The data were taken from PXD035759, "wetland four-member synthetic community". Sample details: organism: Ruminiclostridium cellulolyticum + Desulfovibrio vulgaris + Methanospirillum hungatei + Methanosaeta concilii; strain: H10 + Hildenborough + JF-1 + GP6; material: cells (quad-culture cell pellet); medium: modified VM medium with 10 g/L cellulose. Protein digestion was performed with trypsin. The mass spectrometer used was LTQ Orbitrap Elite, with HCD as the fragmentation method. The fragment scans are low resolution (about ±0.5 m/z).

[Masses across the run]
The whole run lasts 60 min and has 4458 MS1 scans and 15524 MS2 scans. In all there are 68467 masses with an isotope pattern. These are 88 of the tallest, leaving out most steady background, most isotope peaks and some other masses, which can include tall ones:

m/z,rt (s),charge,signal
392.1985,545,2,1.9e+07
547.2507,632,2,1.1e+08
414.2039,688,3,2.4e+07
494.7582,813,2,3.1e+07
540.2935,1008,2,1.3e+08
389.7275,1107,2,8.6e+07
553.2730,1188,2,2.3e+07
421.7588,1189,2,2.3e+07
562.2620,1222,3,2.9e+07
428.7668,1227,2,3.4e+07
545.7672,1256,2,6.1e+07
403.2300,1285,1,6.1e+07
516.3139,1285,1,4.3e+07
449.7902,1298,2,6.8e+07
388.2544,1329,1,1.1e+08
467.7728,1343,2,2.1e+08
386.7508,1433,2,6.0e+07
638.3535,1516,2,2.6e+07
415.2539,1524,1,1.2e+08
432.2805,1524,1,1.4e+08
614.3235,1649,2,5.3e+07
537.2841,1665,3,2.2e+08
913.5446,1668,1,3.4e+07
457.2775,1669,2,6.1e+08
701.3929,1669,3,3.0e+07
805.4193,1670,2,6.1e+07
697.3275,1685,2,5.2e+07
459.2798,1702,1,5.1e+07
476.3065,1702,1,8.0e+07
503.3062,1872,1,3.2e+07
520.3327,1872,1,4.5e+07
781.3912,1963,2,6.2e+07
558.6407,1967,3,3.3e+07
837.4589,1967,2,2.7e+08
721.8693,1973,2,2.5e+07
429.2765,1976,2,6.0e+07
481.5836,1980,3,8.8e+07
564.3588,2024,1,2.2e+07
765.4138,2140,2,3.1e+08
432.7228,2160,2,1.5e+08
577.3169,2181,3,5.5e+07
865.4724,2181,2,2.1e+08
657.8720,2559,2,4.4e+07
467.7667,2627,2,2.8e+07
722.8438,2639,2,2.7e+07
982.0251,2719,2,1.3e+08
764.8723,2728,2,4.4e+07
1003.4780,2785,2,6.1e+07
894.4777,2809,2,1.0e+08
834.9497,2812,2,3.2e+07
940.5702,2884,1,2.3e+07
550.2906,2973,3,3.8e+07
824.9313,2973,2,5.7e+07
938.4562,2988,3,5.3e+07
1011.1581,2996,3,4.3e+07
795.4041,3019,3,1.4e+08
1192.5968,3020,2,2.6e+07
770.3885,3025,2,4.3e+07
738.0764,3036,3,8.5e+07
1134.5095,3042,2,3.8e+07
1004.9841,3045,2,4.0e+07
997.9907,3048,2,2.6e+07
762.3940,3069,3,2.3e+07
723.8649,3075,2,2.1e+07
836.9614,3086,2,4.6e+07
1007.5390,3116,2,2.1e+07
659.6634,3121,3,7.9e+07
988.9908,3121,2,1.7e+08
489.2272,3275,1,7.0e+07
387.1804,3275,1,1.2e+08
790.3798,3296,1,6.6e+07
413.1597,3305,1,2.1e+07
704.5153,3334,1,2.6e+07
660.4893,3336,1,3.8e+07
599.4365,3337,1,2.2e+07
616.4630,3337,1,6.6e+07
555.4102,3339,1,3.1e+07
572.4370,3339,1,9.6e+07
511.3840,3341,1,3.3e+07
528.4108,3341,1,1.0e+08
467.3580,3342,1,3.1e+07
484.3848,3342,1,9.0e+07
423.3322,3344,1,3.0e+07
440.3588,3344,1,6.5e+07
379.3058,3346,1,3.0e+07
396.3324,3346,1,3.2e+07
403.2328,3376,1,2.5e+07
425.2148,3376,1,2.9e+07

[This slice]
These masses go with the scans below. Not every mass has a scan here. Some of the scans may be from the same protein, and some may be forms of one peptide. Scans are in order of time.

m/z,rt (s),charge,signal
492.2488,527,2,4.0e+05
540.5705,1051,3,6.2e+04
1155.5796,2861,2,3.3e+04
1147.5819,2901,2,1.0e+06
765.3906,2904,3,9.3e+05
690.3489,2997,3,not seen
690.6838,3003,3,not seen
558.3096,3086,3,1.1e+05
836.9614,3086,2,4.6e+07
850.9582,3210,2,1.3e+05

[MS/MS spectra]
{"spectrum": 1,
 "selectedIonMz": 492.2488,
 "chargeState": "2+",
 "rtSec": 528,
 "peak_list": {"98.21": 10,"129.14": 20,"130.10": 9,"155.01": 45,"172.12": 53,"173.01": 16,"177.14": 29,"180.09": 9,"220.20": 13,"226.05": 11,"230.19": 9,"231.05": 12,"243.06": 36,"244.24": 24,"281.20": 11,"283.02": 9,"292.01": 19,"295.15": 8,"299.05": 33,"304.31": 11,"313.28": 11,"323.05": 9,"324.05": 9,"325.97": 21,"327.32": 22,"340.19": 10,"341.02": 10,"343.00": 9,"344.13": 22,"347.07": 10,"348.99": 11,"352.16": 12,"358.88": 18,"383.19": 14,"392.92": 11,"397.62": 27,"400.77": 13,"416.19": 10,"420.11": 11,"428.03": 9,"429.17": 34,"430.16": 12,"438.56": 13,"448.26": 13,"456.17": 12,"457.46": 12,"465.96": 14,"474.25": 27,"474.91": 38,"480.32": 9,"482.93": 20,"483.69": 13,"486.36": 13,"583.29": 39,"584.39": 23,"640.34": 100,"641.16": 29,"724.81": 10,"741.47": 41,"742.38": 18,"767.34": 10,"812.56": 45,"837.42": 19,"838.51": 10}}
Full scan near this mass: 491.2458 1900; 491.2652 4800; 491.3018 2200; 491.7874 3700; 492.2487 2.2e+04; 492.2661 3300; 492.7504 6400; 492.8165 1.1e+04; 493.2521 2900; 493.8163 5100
Shortlist:
#1 GNATGPGGQPK, probability 99%
Explained peaks: y1-H2O 129.14, b2-NH3 155.01, b2 172.12, b3-NH3 226.05, b3 243.06, b4 344.13, b5-H2O 383.19, y4 429.17, y4 isotope 430.16, b6-H2O 480.32, y5 486.36, y6 583.29, y7 640.34, y7 isotope 641.16, y8 741.47, y8 isotope 742.38, y9 812.56, b10 837.42, b10 isotope 838.51

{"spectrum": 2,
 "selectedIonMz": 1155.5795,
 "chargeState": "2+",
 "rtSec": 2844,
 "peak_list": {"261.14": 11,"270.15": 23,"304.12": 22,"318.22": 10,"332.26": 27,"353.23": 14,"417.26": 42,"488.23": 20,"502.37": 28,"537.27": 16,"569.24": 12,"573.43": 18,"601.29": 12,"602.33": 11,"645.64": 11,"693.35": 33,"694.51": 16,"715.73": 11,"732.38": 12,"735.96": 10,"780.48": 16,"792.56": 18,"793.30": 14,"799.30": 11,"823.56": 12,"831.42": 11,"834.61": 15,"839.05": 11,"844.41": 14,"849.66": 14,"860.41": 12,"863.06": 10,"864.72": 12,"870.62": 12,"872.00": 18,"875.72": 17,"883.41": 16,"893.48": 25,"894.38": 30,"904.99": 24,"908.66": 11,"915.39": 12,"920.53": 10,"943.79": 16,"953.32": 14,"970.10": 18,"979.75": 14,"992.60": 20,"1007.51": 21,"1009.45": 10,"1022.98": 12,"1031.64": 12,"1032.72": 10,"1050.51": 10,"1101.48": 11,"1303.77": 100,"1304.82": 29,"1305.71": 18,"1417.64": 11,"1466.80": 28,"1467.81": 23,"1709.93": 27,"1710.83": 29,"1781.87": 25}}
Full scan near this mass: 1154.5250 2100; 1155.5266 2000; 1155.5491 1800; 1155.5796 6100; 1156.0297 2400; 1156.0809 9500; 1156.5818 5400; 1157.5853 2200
Shortlist:
#1 IGVM[Oxidation]IAGGEYPDVVTVGSDTVSK, probability 90%
Explained peaks: b3 270.15, b4 417.26, a5 502.37, a6 573.43, b6 601.29, y7 693.35, y7 isotope 694.51, y8 792.56, b9 844.41, y9 893.48, y10 992.60, b10 1007.51, y13 1303.77, y13 isotope 1304.82, b14 1417.64, y14 1466.80, y14 isotope 1467.81, y17 1709.93, y17 isotope 1710.83

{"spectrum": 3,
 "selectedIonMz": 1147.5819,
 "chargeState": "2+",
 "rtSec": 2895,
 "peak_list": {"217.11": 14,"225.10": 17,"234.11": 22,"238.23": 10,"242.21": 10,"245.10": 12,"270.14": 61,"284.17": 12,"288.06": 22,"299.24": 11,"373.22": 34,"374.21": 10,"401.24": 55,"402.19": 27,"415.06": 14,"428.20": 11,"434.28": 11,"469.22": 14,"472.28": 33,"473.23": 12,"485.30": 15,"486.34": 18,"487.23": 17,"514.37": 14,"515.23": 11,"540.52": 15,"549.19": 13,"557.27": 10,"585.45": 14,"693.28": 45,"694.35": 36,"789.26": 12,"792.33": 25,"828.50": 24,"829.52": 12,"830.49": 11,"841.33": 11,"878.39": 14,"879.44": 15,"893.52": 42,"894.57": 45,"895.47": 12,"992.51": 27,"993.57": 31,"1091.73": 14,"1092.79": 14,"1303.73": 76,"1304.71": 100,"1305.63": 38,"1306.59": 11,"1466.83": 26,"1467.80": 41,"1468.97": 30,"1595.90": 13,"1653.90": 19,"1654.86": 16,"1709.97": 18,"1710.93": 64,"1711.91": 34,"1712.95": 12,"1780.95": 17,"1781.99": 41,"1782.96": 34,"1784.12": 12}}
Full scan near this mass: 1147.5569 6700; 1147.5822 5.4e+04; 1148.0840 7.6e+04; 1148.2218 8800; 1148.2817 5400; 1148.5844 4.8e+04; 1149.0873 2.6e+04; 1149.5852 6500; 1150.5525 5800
Compared with scan 2, this peptide measures about 16.00 Da lighter. Shared peaks include scan 2's b3, y7, y8, y9, y10, y13, y14 and y17. Shifted by that mass: that scan's b4 to 401.24, b6 to 585.45, b9 to 828.50.
Shortlist:
#1 IGVMIAGGEYPDVVTVGSDTVSK, probability 99%
Explained peaks: y2-NH3 217.11, y2 234.11, a3 242.21, b3 270.14, a4 373.22, b4 401.24, y4 434.28, a5 486.34, b5 514.37, y5 549.19, a6 557.27, b6 585.45, y7 693.28, y8 792.33, b9 828.50, b9 isotope 829.52, y9 893.52, y10 992.51, y11 1091.73, y13 1303.73, y14 1466.83, y15 1595.90, y17 1709.97, y18 1780.95

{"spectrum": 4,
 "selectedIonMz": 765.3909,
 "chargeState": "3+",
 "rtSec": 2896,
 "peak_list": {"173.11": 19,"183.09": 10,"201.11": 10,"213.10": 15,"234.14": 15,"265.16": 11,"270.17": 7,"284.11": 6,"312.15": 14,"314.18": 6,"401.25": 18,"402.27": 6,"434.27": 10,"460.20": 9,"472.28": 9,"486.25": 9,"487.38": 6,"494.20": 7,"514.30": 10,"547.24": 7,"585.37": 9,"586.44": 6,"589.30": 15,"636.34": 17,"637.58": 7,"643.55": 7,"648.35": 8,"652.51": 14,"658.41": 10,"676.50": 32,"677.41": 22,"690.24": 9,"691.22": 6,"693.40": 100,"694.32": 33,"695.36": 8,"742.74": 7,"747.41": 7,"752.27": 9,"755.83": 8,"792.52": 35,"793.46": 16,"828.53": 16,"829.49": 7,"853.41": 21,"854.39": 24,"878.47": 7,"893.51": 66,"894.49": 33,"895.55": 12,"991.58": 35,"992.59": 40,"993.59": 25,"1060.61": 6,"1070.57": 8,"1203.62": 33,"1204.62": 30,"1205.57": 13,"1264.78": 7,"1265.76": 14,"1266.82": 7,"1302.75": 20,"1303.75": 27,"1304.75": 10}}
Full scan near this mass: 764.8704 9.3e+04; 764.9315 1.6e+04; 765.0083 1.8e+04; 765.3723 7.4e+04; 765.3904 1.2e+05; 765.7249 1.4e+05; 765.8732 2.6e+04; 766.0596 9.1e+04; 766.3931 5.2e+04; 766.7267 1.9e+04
The same neutral mass as scan 3, in a different charge state and at about the same time. The peaks in common include scan 3's b9, y2, y4, y7, y8, y9, y10 and y13.
Shortlist:
#1 IGVMIAGGEYPDVVTVGSDTVSK, probability 99%
Explained peaks: y2 234.14, b3 270.17, b4 401.25, b4 isotope 402.27, y4 434.27, b5 514.30, b6 585.37, y6 636.34, y13^2+ 652.51, y7 693.40, y7 isotope 694.32, b15^2+ 752.27, y8 792.52, y8 isotope 793.46, b9 828.53, b9 isotope 829.49, y9 893.51, y9 isotope 894.49, b10 991.58, y10 992.59, y10 isotope 993.59, b11-H2O 1070.57, b12 1203.62, b12 isotope 1204.62, b13 1302.75, y13 1303.75, y13 isotope 1304.75

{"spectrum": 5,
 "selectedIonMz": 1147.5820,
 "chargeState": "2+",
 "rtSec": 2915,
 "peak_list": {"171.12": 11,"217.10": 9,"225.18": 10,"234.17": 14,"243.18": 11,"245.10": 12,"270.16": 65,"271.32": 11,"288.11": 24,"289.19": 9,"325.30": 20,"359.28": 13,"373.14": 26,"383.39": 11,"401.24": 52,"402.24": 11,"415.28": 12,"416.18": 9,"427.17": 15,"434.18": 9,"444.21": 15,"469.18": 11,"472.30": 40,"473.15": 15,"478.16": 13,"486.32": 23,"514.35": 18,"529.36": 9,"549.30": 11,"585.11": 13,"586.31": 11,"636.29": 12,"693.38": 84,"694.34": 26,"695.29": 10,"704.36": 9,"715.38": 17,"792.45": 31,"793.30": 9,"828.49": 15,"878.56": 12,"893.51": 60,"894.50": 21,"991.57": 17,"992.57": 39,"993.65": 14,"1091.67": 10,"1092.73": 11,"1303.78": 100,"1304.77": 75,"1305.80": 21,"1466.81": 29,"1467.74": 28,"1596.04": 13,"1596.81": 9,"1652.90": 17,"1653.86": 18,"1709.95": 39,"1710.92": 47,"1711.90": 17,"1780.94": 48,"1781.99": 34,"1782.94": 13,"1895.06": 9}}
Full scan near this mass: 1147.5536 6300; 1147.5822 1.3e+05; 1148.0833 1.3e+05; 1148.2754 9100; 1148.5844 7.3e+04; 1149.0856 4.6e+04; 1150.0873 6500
Same precursor as scan 3 and at about the same time. Recurring here: scan 3's y8, y9, y10, y11, y13, y14, y17 and y18.
Shortlist:
#1 IGVMIAGGEYPDVVTVGSDTVSK, probability 99%
Explained peaks: b2 171.12, y2-NH3 217.10, y2 234.17, b3 270.16, b4-H2O 383.39, b4 401.24, b4 isotope 402.24, y4 434.18, a5 486.32, b5 514.35, y5 549.30, y6 636.29, y7 693.38, y7 isotope 694.34, y8 792.45, y8 isotope 793.30, b9 828.49, y9 893.51, y9 isotope 894.50, b10 991.57, y10 992.57, y10 isotope 993.65, y11 1091.67, y13 1303.78, y13 isotope 1304.77, y14 1466.81, y14 isotope 1467.74, y16 1652.90, y16 isotope 1653.86, y17 1709.95, y17 isotope 1710.92, y18 1780.94, y18 isotope 1781.99

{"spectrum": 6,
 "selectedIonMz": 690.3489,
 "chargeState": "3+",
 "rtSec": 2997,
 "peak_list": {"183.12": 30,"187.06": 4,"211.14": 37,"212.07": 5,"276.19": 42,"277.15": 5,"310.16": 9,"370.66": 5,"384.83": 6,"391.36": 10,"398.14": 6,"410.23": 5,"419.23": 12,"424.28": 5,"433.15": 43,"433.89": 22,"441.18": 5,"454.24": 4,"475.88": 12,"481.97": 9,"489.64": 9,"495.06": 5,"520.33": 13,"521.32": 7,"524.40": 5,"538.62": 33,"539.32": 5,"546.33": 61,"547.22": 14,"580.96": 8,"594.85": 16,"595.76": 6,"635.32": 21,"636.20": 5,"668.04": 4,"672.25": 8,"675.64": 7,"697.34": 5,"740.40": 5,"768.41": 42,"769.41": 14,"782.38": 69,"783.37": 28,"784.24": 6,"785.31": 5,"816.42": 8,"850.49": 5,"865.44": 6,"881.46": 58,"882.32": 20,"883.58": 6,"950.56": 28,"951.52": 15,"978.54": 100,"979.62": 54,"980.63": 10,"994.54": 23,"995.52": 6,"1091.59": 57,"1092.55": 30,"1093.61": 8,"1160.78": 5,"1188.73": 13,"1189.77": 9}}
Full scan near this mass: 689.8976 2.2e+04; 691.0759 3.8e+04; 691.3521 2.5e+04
Shortlist:
#1 FERTYAPLPLVFDEDTR, probability 99%
Explained peaks: y2 276.19, b6^2+ 384.83, y3 391.36, b3 or b7^2+ 433.15, y7^2+ 441.18, y4 520.33, b9^2+ 538.62, y9^2+ 546.33, b10^2+ 594.85, y5 635.32, y5 isotope 636.20, b5 697.34, a6 740.40, b6 or y13^2+ 768.41, y6 782.38, y6 isotope 783.37, b7 865.44, y7 881.46, y7 isotope 882.32, a8 950.56, b8 978.54, b8 isotope 979.62, y8 994.54, y8 isotope 995.52, y9 1091.59, y9 isotope 1092.55, b10 1188.73, b10 isotope 1189.77

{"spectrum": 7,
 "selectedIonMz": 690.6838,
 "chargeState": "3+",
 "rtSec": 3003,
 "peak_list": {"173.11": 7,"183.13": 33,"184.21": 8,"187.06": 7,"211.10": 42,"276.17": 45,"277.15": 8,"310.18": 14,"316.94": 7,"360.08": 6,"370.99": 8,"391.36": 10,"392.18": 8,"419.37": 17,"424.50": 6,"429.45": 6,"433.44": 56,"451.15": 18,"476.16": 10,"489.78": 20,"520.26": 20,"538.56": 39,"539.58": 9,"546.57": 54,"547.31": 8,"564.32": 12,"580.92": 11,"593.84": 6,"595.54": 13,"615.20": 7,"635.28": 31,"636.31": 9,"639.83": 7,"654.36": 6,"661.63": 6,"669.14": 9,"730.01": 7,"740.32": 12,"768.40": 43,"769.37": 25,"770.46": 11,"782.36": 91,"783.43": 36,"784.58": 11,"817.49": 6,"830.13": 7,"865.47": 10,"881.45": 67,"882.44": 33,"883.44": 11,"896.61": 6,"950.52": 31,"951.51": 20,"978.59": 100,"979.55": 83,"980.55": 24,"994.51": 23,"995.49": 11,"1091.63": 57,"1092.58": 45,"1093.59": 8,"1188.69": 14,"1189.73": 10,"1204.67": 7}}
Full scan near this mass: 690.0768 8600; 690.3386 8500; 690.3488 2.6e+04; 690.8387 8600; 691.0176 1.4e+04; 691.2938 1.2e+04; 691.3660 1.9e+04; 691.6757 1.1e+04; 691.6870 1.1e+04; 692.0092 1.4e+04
Shortlist:
#1 FERTYAPLPLVFDEDTR isolated at M+1, probability 99%
Explained peaks: y2 276.17, y3 391.36, b7^2+ 433.44, b8^2+ 489.78, y4 520.26, b9^2+ 538.56, y9^2+ 546.57, y10-H2O^2+ 593.84, y5 635.28, y5 isotope 636.31, b6 or y13^2+ 768.40, y6 782.36, y6 isotope 783.43, b7 865.47, y7 881.45, y7 isotope 882.44, b8 978.59, y8 994.51, y8 isotope 995.49, y9 1091.63, y9 isotope 1092.58, b10 1188.69, b10 isotope 1189.73, y10 1204.67

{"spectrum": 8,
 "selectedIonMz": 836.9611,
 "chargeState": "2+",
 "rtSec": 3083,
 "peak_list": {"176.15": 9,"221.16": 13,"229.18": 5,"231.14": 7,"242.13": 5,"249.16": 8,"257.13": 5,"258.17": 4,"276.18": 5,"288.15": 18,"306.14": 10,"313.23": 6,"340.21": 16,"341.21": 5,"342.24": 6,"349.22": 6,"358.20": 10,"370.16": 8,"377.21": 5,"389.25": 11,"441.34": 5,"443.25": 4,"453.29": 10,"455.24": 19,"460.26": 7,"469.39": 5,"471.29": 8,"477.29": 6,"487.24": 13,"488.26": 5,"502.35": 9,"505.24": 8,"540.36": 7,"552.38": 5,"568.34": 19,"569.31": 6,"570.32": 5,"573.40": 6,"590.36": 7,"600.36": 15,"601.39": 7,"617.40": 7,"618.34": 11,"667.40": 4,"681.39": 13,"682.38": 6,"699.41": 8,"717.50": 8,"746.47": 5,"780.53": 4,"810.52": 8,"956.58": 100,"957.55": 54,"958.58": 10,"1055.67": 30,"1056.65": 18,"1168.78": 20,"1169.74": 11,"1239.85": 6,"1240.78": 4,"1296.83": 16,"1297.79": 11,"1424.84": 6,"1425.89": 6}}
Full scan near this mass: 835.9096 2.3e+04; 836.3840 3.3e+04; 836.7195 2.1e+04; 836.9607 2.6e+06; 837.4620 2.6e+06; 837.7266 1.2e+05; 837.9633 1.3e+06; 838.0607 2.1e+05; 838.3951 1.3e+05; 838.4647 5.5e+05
Shortlist:
#1 FTGAGALVPLEDIIEK, probability 99%
Explained peaks: a2 221.16, b2-H2O 231.14, b2 249.16, y2 276.18, b3-H2O 288.15, b3 306.14, a4 349.22, b4 377.21, y3 389.25, a6 477.29, b6-H2O 487.24, y4 502.35, b6 505.24, a7 590.36, b7-H2O or y5-NH3 600.36, y5 617.40, b7 618.34, b8-H2O 699.41, b8 717.50, y6 746.47, y8 956.58, y8 isotope 957.55, y9 1055.67, b11 1056.65, y10 1168.78, y10 isotope 1169.74, y11 1239.85, y11 isotope 1240.78, y12 1296.83, y12 isotope 1297.79, y14 1424.84, y14 isotope 1425.89

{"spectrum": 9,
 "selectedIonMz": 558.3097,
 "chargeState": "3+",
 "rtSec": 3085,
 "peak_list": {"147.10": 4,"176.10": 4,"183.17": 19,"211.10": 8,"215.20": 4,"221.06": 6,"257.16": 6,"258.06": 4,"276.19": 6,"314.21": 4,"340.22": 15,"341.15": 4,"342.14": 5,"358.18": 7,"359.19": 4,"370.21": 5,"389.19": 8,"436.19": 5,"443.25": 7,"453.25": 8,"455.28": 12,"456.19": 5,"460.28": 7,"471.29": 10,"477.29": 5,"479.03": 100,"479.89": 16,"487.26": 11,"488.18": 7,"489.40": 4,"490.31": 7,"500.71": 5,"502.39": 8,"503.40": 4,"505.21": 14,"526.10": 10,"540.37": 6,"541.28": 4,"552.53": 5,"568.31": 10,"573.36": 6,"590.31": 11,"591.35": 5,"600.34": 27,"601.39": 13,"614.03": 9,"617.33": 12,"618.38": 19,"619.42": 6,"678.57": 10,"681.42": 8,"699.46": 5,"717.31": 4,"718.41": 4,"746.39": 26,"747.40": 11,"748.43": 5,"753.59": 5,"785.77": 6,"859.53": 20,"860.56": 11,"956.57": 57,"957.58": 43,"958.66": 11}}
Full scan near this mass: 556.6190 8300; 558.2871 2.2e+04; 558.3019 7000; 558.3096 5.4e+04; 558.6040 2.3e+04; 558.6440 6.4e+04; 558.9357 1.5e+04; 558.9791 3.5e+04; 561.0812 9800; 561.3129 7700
Same neutral mass as scan 8, at another charge and at about the same time. The peaks in common include scan 8's b7, b8, y2, y3, y4, y5, y6 and y8.
Shortlist:
#1 FTGAGALVPLEDIIEK, probability 99%
Explained peaks: y1 147.10, a2 221.06, y2 276.19, y3 389.19, b10-H2O^2+ 455.28, a6 477.29, y8^2+ 479.03, b6-H2O 487.26, y4 502.39, y4 isotope 503.40, b6 505.21, a7 590.31, b7-H2O or y5-NH3 600.34, y5 617.33, b7 618.38, b7 isotope 619.42, b8 717.31, y6 746.39, y6 isotope 747.40, y7 859.53, y7 isotope 860.56, y8 956.57, y8 isotope 957.58

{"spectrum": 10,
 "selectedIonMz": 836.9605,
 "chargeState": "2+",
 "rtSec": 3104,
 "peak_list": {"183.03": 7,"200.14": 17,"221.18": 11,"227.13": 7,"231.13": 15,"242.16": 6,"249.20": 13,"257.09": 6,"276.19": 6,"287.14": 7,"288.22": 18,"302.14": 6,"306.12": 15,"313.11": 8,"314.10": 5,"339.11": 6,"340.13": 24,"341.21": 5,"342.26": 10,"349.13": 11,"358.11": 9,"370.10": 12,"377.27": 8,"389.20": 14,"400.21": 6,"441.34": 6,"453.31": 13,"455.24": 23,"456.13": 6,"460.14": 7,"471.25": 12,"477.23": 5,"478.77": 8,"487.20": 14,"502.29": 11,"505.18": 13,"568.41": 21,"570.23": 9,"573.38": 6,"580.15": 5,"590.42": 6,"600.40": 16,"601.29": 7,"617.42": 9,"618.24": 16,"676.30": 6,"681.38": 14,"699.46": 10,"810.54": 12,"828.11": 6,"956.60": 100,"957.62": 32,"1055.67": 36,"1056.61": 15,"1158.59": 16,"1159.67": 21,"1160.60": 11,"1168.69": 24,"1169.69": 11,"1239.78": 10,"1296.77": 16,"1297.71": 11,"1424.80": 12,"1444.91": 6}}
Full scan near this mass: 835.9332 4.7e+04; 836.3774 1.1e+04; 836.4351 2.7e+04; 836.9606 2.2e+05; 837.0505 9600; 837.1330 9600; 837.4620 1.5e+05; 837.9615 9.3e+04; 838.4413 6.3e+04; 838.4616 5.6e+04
Same neutral mass as scan 9, at another charge and at about the same time. Shared peaks include scan 9's b6, b7, y2, y3, y4, y5, y8 and y8^2+.
Shortlist:
#1 FTGAGALVPLEDIIEK, probability 99%
Explained peaks: a2 221.18, b2-H2O 231.13, b2 249.20, y2 276.19, b3-H2O 288.22, b3 306.12, a4 349.13, b4 377.27, y3 389.20, a6 477.23, y8^2+ 478.77, b6-H2O 487.20, y4 502.29, b6 505.18, a7 590.42, b7-H2O or y5-NH3 600.40, y5 617.42, b7 618.24, b8-H2O 699.46, parent-H2O^2+ 828.11, y8 956.60, y8 isotope 957.62, y9 1055.67, b11 1056.61, y10 1168.69, y10 isotope 1169.69, y11 1239.78, y12 1296.77, y12 isotope 1297.71, y14 1424.80

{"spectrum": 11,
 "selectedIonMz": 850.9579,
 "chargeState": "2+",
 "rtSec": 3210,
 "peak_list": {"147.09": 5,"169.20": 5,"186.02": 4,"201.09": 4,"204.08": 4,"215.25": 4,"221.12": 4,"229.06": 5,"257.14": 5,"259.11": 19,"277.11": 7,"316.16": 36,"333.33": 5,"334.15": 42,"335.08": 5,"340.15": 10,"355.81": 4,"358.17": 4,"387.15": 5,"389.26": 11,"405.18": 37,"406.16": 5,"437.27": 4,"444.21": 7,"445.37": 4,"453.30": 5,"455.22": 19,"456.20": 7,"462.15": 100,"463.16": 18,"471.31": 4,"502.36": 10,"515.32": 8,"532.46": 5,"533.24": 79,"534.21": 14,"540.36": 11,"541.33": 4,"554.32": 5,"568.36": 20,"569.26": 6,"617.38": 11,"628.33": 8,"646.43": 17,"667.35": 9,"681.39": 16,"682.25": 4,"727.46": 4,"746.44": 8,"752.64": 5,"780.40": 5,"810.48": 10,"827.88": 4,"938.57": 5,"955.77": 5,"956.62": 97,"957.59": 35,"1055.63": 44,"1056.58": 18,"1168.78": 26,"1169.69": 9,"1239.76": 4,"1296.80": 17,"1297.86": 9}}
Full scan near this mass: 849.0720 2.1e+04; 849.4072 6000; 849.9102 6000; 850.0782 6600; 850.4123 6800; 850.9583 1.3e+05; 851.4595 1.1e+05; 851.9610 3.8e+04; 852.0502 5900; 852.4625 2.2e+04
Relative to scan 8, this peptide measures about 27.99 Da heavier. The peaks in common include scan 8's y4, y5, y6, y8, y9, y10, y11 and y12. Shifted by that mass: that scan's b2 to 277.11, b3 to 334.15, b4 to 405.18, b6 to 533.24, b7 to 646.43.
Shortlist:
#1 [Formyl]-FTGAGALVPLEDIIEK, probability 90%
Explained peaks: y1 147.09, b2-H2O or y2-NH3 259.11, b2 277.11, b3-H2O 316.16, b3 334.15, b4-H2O 387.15, y3 389.26, b4 405.18, b4 isotope 406.16, b5-H2O 444.21, b5 462.15, b5 isotope 463.16, y4 502.36, b6-H2O 515.32, b6 533.24, b6 isotope 534.21, y5 617.38, b7-H2O 628.33, b7 646.43, b8-H2O 727.46, y6 746.44, y8-H2O 938.57, y8 956.62, y8 isotope 957.59, y9 1055.63, y9 isotope 1056.58, y10 1168.78, y10 isotope 1169.69, y11 1239.76, y12 1296.80, y12 isotope 1297.86

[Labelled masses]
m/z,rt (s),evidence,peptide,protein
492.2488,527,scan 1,GNATGPGGQPK,Extracellular solute-binding protein family 1 (B8I4I4)
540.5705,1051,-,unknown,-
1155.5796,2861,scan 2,IGVM[Oxidation]IAGGEYPDVVTVGSDTVSK,Extracellular solute-binding protein family 1 (B8I4I4)
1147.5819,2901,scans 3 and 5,IGVMIAGGEYPDVVTVGSDTVSK,Extracellular solute-binding protein family 1 (B8I4I4)
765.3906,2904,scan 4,IGVMIAGGEYPDVVTVGSDTVSK,Extracellular solute-binding protein family 1 (B8I4I4)
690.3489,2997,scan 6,FERTYAPLPLVFDEDTR,Extracellular solute-binding protein family 1 (B8I4I4)
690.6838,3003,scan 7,FERTYAPLPLVFDEDTR isolated at M+1,Extracellular solute-binding protein family 1 (B8I4I4)
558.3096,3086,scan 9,FTGAGALVPLEDIIEK,Extracellular solute-binding protein family 1 (B8I4I4)
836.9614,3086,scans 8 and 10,FTGAGALVPLEDIIEK,Extracellular solute-binding protein family 1 (B8I4I4)
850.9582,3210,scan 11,[Formyl]-FTGAGALVPLEDIIEK,Extracellular solute-binding protein family 1 (B8I4I4)

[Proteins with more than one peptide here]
- Scans 1, 2, 3, 4, 5, 6, 7, 8, 9, 10 and 11: 4 peptides of Extracellular solute-binding protein family 1 (Ccel_0150, B8I4I4). These scans cover residues 99-137, 333-349 and 447-457 of its 567 residues.